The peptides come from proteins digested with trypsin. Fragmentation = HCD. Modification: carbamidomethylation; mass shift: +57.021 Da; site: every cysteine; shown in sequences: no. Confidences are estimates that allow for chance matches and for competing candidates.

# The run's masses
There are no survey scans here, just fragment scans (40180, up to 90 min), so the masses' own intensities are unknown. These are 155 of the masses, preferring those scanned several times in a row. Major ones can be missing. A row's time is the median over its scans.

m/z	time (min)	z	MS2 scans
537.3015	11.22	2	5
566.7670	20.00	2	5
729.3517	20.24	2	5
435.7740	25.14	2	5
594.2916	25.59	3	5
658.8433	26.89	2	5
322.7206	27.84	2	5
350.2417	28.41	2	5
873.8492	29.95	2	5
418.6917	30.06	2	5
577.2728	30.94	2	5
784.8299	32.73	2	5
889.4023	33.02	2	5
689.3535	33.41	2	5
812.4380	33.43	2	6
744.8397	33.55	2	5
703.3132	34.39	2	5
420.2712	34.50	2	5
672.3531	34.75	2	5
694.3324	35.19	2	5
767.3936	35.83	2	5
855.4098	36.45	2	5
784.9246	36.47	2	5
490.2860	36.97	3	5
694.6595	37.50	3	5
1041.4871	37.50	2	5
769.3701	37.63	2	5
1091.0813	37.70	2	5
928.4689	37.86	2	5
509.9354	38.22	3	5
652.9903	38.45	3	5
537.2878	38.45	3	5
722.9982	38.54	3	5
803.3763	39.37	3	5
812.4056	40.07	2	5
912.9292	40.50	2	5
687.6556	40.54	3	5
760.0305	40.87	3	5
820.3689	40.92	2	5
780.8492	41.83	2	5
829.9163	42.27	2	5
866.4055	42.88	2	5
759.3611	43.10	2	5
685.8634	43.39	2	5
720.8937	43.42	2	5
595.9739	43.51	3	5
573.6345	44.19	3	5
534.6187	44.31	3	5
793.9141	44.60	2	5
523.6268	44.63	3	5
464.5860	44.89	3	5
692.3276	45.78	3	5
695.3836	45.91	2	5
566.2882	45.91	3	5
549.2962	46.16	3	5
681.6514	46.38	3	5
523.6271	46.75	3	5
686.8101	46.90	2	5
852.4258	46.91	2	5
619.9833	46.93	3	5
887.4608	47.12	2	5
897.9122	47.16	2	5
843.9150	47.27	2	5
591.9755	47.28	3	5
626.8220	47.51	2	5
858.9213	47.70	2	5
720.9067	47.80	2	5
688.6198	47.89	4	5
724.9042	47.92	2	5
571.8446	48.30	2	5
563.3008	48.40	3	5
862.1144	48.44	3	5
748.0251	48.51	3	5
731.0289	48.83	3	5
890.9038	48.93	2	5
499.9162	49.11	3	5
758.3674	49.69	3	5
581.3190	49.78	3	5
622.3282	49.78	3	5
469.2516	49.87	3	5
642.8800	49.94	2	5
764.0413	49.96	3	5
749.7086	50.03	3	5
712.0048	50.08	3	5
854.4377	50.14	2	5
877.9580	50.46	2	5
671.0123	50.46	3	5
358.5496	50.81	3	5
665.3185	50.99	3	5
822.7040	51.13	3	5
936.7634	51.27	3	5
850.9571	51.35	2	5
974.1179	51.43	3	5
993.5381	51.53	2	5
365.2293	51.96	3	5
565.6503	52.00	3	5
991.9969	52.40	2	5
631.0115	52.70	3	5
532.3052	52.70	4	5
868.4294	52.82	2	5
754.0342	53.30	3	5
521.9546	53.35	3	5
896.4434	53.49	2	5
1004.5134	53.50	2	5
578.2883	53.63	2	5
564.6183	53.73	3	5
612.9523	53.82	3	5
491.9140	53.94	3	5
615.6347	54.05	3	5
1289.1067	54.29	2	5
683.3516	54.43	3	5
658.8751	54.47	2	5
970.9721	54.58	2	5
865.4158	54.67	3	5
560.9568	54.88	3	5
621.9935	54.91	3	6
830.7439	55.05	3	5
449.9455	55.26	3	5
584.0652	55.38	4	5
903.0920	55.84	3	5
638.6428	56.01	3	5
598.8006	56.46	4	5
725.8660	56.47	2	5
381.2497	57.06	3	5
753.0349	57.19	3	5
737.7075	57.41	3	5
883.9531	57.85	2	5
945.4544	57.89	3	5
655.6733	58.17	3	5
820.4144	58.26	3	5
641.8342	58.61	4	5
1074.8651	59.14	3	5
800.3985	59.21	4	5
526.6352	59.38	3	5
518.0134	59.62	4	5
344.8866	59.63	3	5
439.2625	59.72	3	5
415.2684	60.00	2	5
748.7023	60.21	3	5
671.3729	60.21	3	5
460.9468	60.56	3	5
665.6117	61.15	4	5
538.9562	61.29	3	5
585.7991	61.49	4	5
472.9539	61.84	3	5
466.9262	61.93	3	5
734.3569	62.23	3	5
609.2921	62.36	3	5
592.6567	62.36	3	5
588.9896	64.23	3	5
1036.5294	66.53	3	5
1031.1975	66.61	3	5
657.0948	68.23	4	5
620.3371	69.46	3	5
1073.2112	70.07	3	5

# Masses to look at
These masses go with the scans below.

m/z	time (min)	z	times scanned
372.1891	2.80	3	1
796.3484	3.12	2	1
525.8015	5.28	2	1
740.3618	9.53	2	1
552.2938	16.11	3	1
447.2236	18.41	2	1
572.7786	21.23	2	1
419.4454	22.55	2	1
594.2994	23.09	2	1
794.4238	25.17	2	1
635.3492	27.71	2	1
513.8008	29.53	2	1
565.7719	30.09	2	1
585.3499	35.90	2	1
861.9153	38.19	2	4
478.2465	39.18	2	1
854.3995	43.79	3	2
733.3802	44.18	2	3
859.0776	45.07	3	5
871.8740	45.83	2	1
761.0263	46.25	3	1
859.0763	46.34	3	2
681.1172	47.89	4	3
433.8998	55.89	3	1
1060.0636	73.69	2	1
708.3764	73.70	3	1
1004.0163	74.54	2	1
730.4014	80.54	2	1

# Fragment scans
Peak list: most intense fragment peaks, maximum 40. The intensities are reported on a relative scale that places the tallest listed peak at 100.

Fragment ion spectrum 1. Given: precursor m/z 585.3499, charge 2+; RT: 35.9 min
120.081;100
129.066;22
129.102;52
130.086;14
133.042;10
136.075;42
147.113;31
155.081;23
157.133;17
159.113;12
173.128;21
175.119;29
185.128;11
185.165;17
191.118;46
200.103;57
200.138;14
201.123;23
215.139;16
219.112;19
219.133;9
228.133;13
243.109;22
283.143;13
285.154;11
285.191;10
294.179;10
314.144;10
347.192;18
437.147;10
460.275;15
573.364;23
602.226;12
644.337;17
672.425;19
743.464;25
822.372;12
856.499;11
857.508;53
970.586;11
Shortlist:
#1 GAALNAVIIAEK [99%]
Assignments:
129.066,b2
129.102,y1-18
130.086,y1-17
147.113,y1
200.103,b3
285.154,int(NAV)
347.192,y3
460.275,y4
573.364,y5
672.425,y6
743.464,y7
857.508,y8
970.586,y9

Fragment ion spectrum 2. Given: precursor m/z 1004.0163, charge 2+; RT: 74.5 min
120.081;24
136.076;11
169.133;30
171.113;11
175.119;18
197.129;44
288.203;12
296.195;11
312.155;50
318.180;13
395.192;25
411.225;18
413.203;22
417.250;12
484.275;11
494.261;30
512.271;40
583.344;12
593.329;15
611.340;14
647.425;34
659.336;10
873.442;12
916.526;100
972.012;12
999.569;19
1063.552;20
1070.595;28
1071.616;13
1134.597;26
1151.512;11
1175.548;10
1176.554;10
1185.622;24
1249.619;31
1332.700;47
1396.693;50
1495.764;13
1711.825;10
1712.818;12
Shortlist:
#1 VPVDTVFDAM[+15.9949]PGDLFVLR [99%]
Assignments:
120.081,imm. F
169.133,a2
175.119,y1
197.129,b2
288.203,y2
296.195,b3
312.155,int(PVD)
411.225,b4
413.203,int(PVDT)
484.275,a5
494.261,b5-18
512.271,b5
583.344,a6
593.329,b6-18
611.340,b6
647.425,y5
659.336,int(PVDTVF)
873.442,b8
916.526,y8
972.012,prec-64^2
999.569,y9-64
1063.552,y9
1070.595,y10-64
1134.597,y10
1185.622,y11-64
1249.619,y11
1332.700,y12-64
1396.693,y12
1495.764,y13
1711.825,y15
1712.818,y15 isotope

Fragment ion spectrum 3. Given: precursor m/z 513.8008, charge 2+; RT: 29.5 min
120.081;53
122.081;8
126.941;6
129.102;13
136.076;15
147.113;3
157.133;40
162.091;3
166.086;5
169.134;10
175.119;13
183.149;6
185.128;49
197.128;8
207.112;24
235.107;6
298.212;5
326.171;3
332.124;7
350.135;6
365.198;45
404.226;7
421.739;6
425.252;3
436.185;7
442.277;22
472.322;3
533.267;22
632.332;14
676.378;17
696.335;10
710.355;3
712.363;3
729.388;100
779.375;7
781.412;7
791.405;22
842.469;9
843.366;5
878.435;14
Shortlist:
#1 ALLPVETQR [95%]
Assignments:
157.133,a2
169.134,int(PV-28)
175.119,y1
185.128,b2
197.128,int(PV)
298.212,b3
326.171,int(PVE)
365.198,y6^2
404.226,y3
421.739,y7^2
533.267,y4
632.332,y5
712.363,y6-17
729.388,y6
842.469,y7
Another precursor seems to contribute: FSDYAPLGR (2+, m/z 513.26): b2 235.107, b3 350.135, y4 442.277, y6 676.378, y7 791.405, y8 878.435

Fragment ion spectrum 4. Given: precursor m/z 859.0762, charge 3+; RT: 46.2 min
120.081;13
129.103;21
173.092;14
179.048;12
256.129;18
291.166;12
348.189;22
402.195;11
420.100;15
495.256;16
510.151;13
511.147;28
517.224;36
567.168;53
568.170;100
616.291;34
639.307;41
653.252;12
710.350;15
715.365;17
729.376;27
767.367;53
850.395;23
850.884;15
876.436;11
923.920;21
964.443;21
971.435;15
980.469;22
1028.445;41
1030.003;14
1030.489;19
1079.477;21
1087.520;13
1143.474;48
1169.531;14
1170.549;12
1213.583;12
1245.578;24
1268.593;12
Shortlist: no confident match

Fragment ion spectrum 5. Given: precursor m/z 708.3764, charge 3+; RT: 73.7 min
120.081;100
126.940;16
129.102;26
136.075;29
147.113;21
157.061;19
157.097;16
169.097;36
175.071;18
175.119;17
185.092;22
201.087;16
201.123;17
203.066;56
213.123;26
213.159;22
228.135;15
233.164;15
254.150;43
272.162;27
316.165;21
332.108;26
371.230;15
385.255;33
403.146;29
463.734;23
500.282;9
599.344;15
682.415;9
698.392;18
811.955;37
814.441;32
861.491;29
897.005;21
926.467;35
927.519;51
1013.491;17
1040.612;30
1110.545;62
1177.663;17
Shortlist:
#1 GTIVLDVPAFPSPTYEW[+3.9949]VK [35%]
#2 something unlisted [65%]
Assignments:
120.081,imm. F
129.102,y1-18
136.075,imm. Y
147.113,y1
254.150,b3-18
272.162,b3
316.165,int(PAF)
371.230,b4
463.734,y7^2
599.344,b6
926.467,y7
1013.491,y8
1110.545,y9

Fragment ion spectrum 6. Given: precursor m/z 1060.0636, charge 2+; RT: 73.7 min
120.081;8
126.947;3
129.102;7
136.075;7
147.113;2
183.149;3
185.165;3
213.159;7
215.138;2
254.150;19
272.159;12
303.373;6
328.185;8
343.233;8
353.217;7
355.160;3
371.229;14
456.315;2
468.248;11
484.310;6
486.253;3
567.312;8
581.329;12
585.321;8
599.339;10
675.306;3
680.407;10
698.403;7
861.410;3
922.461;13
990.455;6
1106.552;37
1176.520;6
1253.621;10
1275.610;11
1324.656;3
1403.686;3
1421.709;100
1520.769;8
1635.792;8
Shortlist:
#1 GTIVLDVPAFPSPTYEWVK [99%]
Assignments:
120.081,imm. F
129.102,y1-18
136.075,imm. Y
147.113,y1
185.165,int(IV-28)
213.159,int(IV)
215.138,int(TI)
254.150,b3-18
272.159,b3
328.185,int(VLD)
343.233,a4
353.217,b4-18
371.229,b4
456.315,a5
484.310,b5
581.329,b6-18
599.339,b6
680.407,b7-18
698.403,b7
922.461,y7
1106.552,y9
1253.621,y10
1324.656,y11
1403.686,y12-18
1421.709,y12
1520.769,y13
1635.792,y14

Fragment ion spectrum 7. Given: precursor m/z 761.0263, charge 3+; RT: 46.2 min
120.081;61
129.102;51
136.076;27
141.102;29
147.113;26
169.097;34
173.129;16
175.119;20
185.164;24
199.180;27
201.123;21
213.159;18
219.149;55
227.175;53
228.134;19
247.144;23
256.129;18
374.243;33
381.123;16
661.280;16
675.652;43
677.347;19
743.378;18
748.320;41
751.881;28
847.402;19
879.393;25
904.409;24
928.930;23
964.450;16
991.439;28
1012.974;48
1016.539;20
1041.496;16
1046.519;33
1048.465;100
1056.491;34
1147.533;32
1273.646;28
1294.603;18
Shortlist:
#1 APSPAVCEDERTDCYALVVK as its M+1 isotope [90%]
Assignments:
129.102,y1-18
136.076,imm. Y
141.102,a2
147.113,y1
169.097,b2
173.129,y3^2
228.134,a3
256.129,b3
675.652,y17^3
677.347,y11^2
879.393,y14^2
928.930,y15^2
964.450,y16^2
1012.974,y17^2
1056.491,y18^2

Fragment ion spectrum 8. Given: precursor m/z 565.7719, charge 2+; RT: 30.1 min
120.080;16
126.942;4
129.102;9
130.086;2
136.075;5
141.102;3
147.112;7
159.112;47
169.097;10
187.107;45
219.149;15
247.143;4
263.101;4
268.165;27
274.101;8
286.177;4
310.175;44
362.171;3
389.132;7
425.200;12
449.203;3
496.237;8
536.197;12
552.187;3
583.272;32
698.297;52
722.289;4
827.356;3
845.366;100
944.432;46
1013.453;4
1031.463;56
Shortlist:
#1 VSVFDSADYK [99%]
Assignments:
120.080,imm. F
129.102,y1-18
130.086,y1-17
136.075,imm. Y
147.112,y1
159.112,a2
169.097,b2-18
187.107,b2
219.149,int(VF-28)
247.143,int(VF)
263.101,int(FD)
268.165,b3-18
274.101,int(DSA)
286.177,b3
310.175,y2
362.171,int(VFD)
389.132,int(DSAD)
425.200,y3
449.203,int(SVFD)
496.237,y4
583.272,y5
698.297,y6
827.356,y7-18
845.366,y7
944.432,y8
1013.453,y9-18
1031.463,y9

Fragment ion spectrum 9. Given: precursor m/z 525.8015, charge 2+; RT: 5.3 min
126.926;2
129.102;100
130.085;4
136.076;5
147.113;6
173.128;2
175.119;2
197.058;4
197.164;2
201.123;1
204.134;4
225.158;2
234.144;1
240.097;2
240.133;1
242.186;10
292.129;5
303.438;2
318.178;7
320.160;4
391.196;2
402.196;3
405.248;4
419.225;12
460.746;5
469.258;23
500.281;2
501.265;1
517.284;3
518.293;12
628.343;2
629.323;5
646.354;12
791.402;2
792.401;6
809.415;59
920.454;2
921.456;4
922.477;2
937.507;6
Shortlist:
#1 IKYQVTNGK [99%]
Assignments:
129.102,y1-18
130.085,y1-17
136.076,imm. Y
147.113,y1
173.128,int(VT-28)
201.123,int(VT)
204.134,y2
225.158,b2-17
242.186,b2
292.129,int(YQ)
318.178,y3
391.196,int(YQV)
402.196,y4-17
405.248,b3
419.225,y4
460.746,y8-17^2
469.258,y8^2
500.281,y5-18
501.265,y5-17
517.284,prec-17^2
518.293,y5
628.343,y6-18
629.323,y6-17
646.354,y6
791.402,y7-18
809.415,y7
937.507,y8

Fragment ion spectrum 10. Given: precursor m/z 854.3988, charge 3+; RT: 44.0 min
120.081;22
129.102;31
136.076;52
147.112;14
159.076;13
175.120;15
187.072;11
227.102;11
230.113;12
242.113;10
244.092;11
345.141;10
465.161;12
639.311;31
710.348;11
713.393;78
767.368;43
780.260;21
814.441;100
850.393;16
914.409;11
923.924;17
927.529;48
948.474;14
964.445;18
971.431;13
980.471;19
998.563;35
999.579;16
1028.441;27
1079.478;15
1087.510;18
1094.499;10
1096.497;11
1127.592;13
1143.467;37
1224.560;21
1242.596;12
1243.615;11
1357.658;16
Shortlist:
#1 ASTQDVLFKGGAGSVDGGM[+15.9949]GAGSFGGSK [90%]
Assignments:
120.081,imm. F
129.102,y1-18
147.112,y1
159.076,b2
242.113,b3-18
345.141,int(TQD)
639.311,y7
710.348,y8
767.368,y9
850.393,y20^2
914.409,y10
923.924,y21^2
964.445,y12-64
971.431,y11
980.471,y22^2
1028.441,y12
1079.478,y13-64
1087.510,y24^2
1143.467,y13

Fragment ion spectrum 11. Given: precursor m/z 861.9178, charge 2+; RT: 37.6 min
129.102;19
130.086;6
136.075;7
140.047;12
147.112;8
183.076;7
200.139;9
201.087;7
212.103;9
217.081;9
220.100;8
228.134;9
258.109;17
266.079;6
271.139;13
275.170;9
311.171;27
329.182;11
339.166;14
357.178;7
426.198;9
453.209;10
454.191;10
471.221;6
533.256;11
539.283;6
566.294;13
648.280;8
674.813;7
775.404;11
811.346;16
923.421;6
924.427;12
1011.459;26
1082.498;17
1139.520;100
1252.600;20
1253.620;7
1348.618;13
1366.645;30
Shortlist:
#1 EAGVNIGASLYDEEGAK [90%]
Assignments:
129.102,y1-18
130.086,y1-17
136.075,imm. Y
147.112,y1
183.076,b2-18
200.139,y2-18
201.087,b2
228.134,int(NI)
258.109,b3
271.139,int(GVN)
275.170,y3
329.182,a4
339.166,b4-18
357.178,b4
453.209,b5-18
454.191,b5-17
471.221,b5
533.256,y5
566.294,b6-18
648.280,y6
674.813,y13-18^2
811.346,y7
924.427,y8
1011.459,y9
1082.498,y10
1139.520,y11
1252.600,y12
1348.618,y13-18
1366.645,y13

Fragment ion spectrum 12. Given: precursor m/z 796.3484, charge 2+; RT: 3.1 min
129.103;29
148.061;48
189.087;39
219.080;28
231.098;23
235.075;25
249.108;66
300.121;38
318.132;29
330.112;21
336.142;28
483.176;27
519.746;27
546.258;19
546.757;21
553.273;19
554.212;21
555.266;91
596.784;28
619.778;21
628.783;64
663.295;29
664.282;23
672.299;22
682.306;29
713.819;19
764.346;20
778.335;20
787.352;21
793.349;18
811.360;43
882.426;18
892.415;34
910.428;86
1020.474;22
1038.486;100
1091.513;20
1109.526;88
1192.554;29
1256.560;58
Shortlist:
#1 GKHTEEEVQAM[+15.9949]STE [99%]
Assignments:
148.061,y1
189.087,int(ST)
219.080,int(AM[+15.9949])
231.098,y2-18
235.075,int(M[+15.9949]S)
249.108,y2
318.132,y3-18
336.142,y3
483.176,y4
519.746,b9^2
546.258,b10-18^2
546.757,b10-17^2
553.273,b5
554.212,y5
555.266,b10^2
619.778,b11-18^2
628.783,b11^2
663.295,b12-18^2
672.299,b12^2
713.819,b13-18^2
764.346,prec-64^2
787.352,prec-18^2
793.349,b7-18
811.360,b7
892.415,b8-18
910.428,b8
1020.474,b9-18
1038.486,b9
1091.513,b10-18
1109.526,b10
1192.554,b11-64
1256.560,b11

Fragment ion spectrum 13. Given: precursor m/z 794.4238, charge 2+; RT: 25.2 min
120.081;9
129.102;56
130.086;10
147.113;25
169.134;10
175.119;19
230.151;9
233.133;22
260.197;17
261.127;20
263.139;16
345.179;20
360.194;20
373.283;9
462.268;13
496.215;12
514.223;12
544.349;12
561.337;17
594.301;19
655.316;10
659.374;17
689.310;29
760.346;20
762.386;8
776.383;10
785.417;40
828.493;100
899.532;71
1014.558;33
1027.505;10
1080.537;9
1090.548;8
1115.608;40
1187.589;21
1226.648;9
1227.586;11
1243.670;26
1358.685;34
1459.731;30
Shortlist:
#1 KTDQTDAPGIVSSLR [99%]
Assignments:
175.119,y1
230.151,b2
345.179,b3
462.268,y4
561.337,y5
689.310,b6
760.346,b7
785.417,prec-18^2
828.493,y8
899.532,y9
1014.558,y10
1027.505,b10
1115.608,y11
1226.648,y12-17
1243.670,y12
1358.685,y13
1459.731,y14

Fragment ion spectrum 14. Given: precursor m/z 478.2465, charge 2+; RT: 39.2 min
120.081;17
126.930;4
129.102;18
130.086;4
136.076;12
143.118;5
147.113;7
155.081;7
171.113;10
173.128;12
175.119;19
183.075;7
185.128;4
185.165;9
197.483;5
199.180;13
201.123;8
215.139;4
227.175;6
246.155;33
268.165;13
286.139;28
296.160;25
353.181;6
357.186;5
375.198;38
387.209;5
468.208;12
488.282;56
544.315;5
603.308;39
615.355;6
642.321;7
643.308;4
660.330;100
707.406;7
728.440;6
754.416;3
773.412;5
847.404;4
Shortlist:
#1 [-17.0265]-QALGDIEAR [99%]
Assignments:
143.118,int(LG-28)
155.081,a2
171.113,int(LG)
175.119,y1
183.075,b2
185.128,int(AL)
246.155,y2
268.165,a3
286.139,int(LGD)
296.160,b3
353.181,b4
357.186,y3-18
375.198,y3
387.209,y7^2
468.208,b5
488.282,y4
603.308,y5
642.321,y6-18
643.308,y6-17
660.330,y6
773.412,y7

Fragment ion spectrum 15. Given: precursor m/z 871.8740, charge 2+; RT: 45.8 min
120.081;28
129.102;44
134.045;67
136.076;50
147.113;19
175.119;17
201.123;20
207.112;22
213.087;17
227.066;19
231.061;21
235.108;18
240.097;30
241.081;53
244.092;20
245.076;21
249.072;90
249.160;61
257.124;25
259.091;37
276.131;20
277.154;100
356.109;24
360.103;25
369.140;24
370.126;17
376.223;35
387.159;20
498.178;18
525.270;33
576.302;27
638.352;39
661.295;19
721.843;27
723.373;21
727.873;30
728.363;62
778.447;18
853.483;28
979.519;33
Shortlist:
#1 LYVAEFQQQEEEDD [90%]
Assignments:
120.081,imm. F
134.045,y1
136.076,imm. Y
227.066,int(ED-18)
231.061,y2-18
241.081,int(EE-18)
245.076,int(ED)
249.072,y2
249.160,a2
257.124,int(QQ)
259.091,int(EE)
277.154,b2
360.103,y3-18
376.223,b3
576.302,b5
723.373,b6

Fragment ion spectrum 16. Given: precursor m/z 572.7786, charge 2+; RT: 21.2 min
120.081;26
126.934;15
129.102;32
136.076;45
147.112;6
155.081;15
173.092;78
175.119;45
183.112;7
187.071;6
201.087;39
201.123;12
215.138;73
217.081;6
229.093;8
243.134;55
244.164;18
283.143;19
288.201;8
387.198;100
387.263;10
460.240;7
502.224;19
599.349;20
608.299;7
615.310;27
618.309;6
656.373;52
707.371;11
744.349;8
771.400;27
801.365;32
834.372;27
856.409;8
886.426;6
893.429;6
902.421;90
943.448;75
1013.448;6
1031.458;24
Shortlist:
#1 IETGELDPDR [99%]
Assignments:
175.119,y1
187.071,int(GE)
215.138,a2
243.134,b2
387.198,y3
502.224,y4
615.310,y5
744.349,y6
801.365,y7
902.421,y8
1013.448,y9-18
1031.458,y9

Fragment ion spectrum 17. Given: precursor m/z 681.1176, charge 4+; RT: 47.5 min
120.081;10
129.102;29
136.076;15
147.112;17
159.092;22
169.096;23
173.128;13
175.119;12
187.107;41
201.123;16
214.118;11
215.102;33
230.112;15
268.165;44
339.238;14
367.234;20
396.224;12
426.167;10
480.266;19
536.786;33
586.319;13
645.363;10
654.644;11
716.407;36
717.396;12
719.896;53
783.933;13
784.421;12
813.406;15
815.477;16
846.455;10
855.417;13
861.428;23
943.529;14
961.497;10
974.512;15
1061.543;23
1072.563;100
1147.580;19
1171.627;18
Shortlist:
#1 DVVEKNQVATAGAPAVVPSGDKIGEAAK [90%]
Assignments:
129.102,y1-18
147.112,y1
169.096,int(AP)
187.107,a2
201.123,y2-17
215.102,b2
230.112,int(TAG)
268.165,int(PAV)
367.234,int(PAVV)
480.266,y15^3
536.786,y11^2
586.319,y12^2
719.896,y15^2
783.933,y17^2
813.406,b7
1072.563,y11
1171.627,y12

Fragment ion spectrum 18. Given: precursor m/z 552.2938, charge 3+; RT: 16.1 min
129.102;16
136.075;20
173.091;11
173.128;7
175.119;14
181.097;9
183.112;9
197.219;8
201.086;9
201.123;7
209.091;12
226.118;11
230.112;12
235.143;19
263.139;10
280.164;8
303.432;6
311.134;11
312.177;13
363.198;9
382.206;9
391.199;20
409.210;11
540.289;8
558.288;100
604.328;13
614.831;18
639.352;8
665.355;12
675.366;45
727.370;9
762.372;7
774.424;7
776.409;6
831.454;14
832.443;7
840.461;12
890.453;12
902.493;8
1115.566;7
Shortlist:
#1 EPVTLPQNHVVEHR [99%]
Assignments:
175.119,y1
209.091,b2-18
312.177,y2
409.210,b4-18
540.289,y4
558.288,b10^2
614.831,y10^2
639.352,y5
665.355,y11^2
776.409,y6
890.453,y7
1115.566,b10

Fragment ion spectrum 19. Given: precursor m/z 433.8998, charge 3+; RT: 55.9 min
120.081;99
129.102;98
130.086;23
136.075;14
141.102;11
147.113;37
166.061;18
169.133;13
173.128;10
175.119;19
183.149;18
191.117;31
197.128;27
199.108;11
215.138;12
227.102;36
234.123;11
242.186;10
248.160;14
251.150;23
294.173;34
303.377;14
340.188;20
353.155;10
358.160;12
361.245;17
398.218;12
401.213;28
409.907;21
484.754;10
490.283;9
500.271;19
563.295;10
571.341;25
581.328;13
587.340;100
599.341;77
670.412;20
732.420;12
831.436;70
Shortlist:
#1 AFIHPYGLPER [90%]
Assignments:
120.081,imm. F
136.075,imm. Y
175.119,y1
191.117,a2
340.188,int(LPE)
398.218,int(FIH)
401.213,y3
484.754,y8^2
563.295,b10^2
831.436,y7
Another precursor seems to contribute: KLEEVIPELTK (3+, m/z 433.59): y1 147.113, b2 242.186, y2 248.160, y3 361.245, b4 500.271, y5 587.340, b5 599.341

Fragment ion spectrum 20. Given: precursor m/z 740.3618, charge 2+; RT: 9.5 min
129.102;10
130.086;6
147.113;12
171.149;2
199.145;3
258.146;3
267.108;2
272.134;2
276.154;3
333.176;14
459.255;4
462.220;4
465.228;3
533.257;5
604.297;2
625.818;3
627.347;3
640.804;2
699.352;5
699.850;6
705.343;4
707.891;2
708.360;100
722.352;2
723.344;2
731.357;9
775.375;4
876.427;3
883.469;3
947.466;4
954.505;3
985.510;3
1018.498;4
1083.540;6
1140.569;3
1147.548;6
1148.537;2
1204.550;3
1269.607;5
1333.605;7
Shortlist:
#1 RDGTM[+15.9949]VVTAAEGEK [99%]
Assignments:
129.102,y1-18
130.086,y1-17
147.113,y1
258.146,y2-18
272.134,b2
276.154,y2
333.176,y3
462.220,y4
465.228,b9-18^2
533.257,y5
604.297,y6
705.343,y7
708.360,prec-64^2
731.357,prec-18^2
775.375,b7
876.427,b8
883.469,b9-64
947.466,b9
954.505,b10-64
1018.498,b10
1083.540,b11-64
1140.569,b12-64
1147.548,b11
1204.550,b12
1269.607,b13-64
1333.605,b13

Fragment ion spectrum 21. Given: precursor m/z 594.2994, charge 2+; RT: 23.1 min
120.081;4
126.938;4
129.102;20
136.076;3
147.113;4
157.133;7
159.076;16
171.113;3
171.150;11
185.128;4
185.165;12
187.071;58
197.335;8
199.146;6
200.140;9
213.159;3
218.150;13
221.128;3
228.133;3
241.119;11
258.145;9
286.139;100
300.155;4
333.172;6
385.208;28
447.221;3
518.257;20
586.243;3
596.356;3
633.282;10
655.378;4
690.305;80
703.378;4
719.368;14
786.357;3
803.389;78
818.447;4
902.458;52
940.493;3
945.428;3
Shortlist:
#1 DAVVIGDANDAK [99%]
Assignments:
129.102,y1-18
147.113,y1
159.076,a2
171.113,int(AV)
171.150,int(VV-28)
185.165,int(VI-28)
187.071,b2
199.146,int(VV)
200.140,y2-18
213.159,int(VI)
218.150,y2
258.145,a3
286.139,b3
385.208,b4
447.221,y4
518.257,y5
633.282,y6
690.305,y7
786.357,y8-17
803.389,y8
902.458,y9

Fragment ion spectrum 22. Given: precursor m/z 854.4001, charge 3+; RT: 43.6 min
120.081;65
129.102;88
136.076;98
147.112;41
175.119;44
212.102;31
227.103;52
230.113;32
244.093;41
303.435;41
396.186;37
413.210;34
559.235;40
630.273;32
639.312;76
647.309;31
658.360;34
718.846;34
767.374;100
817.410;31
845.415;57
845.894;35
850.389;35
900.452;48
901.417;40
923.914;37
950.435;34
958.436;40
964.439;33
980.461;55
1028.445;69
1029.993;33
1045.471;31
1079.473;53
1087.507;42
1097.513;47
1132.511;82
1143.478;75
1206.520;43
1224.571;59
The same precursor as scan 10 and at about the same time. The peaks in common include that scan's y7, y9, y12, y13, y20^2, y21^2, y22^2 and y24^2.
Shortlist:
#1 ASTQDVLFKGGAGSVDGGM[+15.9949]GAGSFGGSK [90%]
Assignments:
120.081,imm. F
129.102,y1-18
147.112,y1
639.312,y7
767.374,y9
845.415,b8-17
850.389,y20^2
923.914,y21^2
980.461,y22^2
1028.445,y12
1029.993,y23^2
1079.473,y13-64
1087.507,y24^2
1143.478,y13

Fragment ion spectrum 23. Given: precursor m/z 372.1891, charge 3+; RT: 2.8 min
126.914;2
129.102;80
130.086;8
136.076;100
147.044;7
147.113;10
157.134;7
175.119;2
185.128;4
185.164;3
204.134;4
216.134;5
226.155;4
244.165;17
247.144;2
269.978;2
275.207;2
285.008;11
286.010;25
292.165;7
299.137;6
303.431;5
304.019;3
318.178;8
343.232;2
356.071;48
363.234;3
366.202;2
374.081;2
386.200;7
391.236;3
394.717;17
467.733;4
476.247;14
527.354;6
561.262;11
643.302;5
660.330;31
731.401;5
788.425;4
Shortlist:
#1 YYKVNENGK [99%]
Assignments:
129.102,y1-18
130.086,y1-17
136.076,imm. Y
147.113,y1
204.134,y2
292.165,int(YK)
299.137,a2
318.178,y3
386.200,y7-17^2
391.236,int(YKV)
394.717,y7^2
467.733,y8-17^2
476.247,y8^2
561.262,y5
643.302,y6-17
660.330,y6
788.425,y7

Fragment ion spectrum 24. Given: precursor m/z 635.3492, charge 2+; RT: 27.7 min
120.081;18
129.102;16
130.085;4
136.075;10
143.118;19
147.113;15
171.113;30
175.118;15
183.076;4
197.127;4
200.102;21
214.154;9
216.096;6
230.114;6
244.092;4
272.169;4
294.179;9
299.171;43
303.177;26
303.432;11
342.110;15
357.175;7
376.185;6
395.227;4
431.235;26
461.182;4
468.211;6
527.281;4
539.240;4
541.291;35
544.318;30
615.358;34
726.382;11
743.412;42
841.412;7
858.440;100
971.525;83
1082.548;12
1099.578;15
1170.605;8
Shortlist:
#1 VAQLDQALQGAR [99%]
Assignments:
143.118,a2
171.113,b2
175.118,y1
200.102,int(AQ)
216.096,int(DQ-28)
244.092,int(DQ)
299.171,b3
303.177,y3
357.175,int(QLD)
395.227,b4-17
431.235,y4
527.281,b5
541.291,y10-18^2
544.318,y5
615.358,y6
726.382,b7
743.412,y7
841.412,y8-17
858.440,y8
971.525,y9
1082.548,y10-17
1099.578,y10

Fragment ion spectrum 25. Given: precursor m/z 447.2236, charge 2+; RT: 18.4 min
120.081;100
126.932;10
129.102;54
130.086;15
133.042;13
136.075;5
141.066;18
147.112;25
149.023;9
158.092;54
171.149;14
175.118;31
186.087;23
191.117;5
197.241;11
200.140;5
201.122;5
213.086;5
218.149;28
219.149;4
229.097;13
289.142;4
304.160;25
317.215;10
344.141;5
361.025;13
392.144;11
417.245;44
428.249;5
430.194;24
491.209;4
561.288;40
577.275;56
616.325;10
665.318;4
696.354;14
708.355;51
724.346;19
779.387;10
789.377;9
Shortlist:
#1 NAFDEVAK [95%]
Assignments:
120.081,imm. F
129.102,y1-18
130.086,y1-17
147.112,y1
158.092,a2
186.087,b2
200.140,y2-18
201.122,y2-17
218.149,y2
317.215,y3
344.141,int(DEV)
392.144,int(FDE)
428.249,y4-18
491.209,int(FDEV)
561.288,y5
708.355,y6
779.387,y7

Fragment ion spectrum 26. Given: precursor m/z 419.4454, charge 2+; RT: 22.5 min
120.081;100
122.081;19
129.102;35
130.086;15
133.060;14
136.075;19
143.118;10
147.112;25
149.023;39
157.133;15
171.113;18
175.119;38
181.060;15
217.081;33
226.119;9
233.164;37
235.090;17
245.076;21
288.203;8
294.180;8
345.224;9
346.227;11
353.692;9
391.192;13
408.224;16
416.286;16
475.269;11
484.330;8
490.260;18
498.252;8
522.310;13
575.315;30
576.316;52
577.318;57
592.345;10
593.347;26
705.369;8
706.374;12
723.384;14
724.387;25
Shortlist: no peptide assigned

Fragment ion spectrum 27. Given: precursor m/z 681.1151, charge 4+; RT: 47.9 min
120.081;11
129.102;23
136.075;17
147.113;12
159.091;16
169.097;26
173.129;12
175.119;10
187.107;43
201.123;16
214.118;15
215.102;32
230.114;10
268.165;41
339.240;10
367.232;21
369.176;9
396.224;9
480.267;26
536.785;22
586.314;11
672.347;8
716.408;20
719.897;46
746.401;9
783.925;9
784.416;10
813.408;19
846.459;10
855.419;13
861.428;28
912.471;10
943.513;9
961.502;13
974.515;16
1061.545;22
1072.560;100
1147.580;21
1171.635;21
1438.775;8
The same precursor as scan 17 and at about the same time. The peaks in common include that scan's y1, y11, y11^2, y12, y12^2, y15^2, y15^3 and y17^2.
Shortlist:
#1 DVVEKNQVATAGAPAVVPSGDKIGEAAK [90%]
Assignments:
129.102,y1-18
147.113,y1
169.097,int(AP)
187.107,a2
201.123,y2-17
215.102,b2
230.114,int(TAG)
268.165,int(PAV)
367.232,int(PAVV)
480.267,y15^3
536.785,y11^2
586.314,y12^2
719.897,y15^2
746.401,y16-18^2
783.925,y17^2
813.408,b7
912.471,b8
1072.560,y11
1171.635,y12
1438.775,y15

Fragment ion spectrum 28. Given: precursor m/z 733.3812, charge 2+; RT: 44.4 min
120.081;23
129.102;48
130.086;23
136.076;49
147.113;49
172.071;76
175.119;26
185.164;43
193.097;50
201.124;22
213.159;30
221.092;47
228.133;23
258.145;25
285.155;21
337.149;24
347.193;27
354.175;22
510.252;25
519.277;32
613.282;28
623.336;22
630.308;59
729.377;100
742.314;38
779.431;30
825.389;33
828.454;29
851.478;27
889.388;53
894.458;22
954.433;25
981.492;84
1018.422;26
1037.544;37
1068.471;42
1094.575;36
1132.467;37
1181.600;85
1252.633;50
Shortlist:
#1 GNISLSDGVIEYAK [99%]
Assignments:
129.102,y1-18
130.086,y1-17
136.076,imm. Y
147.113,y1
172.071,b2
201.124,y2-17
285.155,b3
354.175,b4-18
510.252,y4
623.336,y5
779.431,y7
894.458,y8
981.492,y9
1094.575,y10
1181.600,y11

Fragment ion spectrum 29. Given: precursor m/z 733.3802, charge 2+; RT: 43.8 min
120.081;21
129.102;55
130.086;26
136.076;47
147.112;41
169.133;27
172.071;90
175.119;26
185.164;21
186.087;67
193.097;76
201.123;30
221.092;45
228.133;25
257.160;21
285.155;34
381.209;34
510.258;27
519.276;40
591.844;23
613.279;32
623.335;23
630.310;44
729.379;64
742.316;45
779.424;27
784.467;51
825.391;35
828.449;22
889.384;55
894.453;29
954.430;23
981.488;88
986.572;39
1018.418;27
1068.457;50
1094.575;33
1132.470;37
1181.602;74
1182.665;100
Same precursor as scan 28. Shared peaks include scan 28's y1, y4, y5, y7, y8, y9, y10 and y11.
Shortlist:
#1 GNISLSDGVIEYAK [99%]
Assignments:
129.102,y1-18
130.086,y1-17
136.076,imm. Y
147.112,y1
172.071,b2
201.123,y2-17
257.160,a3
285.155,b3
381.209,y3
510.258,y4
623.335,y5
779.424,y7
894.453,y8
981.488,y9
1094.575,y10
1181.602,y11

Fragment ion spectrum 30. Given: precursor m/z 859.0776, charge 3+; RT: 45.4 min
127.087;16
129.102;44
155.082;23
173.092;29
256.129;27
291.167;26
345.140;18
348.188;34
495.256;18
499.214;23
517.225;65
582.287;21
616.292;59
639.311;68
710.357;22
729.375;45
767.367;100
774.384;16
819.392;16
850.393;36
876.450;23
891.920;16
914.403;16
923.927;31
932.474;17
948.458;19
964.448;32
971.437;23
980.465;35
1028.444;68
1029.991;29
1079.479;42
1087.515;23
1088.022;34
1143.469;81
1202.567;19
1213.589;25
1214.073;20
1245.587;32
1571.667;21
Shortlist: no reliable match

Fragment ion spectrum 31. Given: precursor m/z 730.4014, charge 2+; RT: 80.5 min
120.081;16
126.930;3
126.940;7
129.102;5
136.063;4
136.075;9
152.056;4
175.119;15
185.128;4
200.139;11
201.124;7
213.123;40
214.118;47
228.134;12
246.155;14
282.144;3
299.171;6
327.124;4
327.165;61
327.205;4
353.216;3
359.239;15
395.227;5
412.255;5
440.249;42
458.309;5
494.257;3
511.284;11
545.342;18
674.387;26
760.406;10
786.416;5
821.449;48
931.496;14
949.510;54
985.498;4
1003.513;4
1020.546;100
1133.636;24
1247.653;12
Shortlist:
#1 [+42.0106]-AVNLAQFESVLAR [99%]
Assignments:
120.081,imm. F
175.119,y1
185.128,a2
200.139,int(NL-28)
213.123,b2
214.118,int(VN)
228.134,int(NL)
246.155,y2
299.171,a3
327.165,b3
359.239,y3
412.255,a4
440.249,b4
458.309,y4
494.257,b5-17
511.284,b5
545.342,y5
674.387,y6
786.416,b7
821.449,y7
931.496,y8-18
949.510,y8
1003.513,y9-17
1020.546,y9
1133.636,y10

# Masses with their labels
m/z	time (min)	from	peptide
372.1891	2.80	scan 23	YYKVNENGK
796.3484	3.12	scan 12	GKHTEEEVQAM[+15.9949]STE
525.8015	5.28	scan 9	IKYQVTNGK
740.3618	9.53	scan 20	RDGTM[+15.9949]VVTAAEGEK
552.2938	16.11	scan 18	EPVTLPQNHVVEHR
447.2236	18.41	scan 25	NAFDEVAK
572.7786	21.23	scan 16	IETGELDPDR
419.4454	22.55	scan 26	unknown
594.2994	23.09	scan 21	DAVVIGDANDAK
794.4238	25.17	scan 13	KTDQTDAPGIVSSLR
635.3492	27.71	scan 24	VAQLDQALQGAR
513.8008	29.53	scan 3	ALLPVETQR
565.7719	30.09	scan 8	VSVFDSADYK
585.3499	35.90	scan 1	GAALNAVIIAEK
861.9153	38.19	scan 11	EAGVNIGASLYDEEGAK
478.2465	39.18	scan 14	[-17.0265]-QALGDIEAR
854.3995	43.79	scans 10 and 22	ASTQDVLFKGGAGSVDGGM[+15.9949]GAGSFGGSK
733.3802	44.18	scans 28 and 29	GNISLSDGVIEYAK
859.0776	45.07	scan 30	unknown
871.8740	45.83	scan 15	LYVAEFQQQEEEDD
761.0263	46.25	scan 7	APSPAVCEDERTDCYALVVK as its M+1 isotope
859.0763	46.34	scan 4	unknown
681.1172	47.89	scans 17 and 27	DVVEKNQVATAGAPAVVPSGDKIGEAAK
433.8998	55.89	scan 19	AFIHPYGLPER
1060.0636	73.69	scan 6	GTIVLDVPAFPSPTYEWVK
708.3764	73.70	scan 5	GTIVLDVPAFPSPTYEW[+3.9949]VK (only a guess)
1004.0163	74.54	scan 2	VPVDTVFDAM[+15.9949]PGDLFVLR
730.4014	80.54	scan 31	[+42.0106]-AVNLAQFESVLAR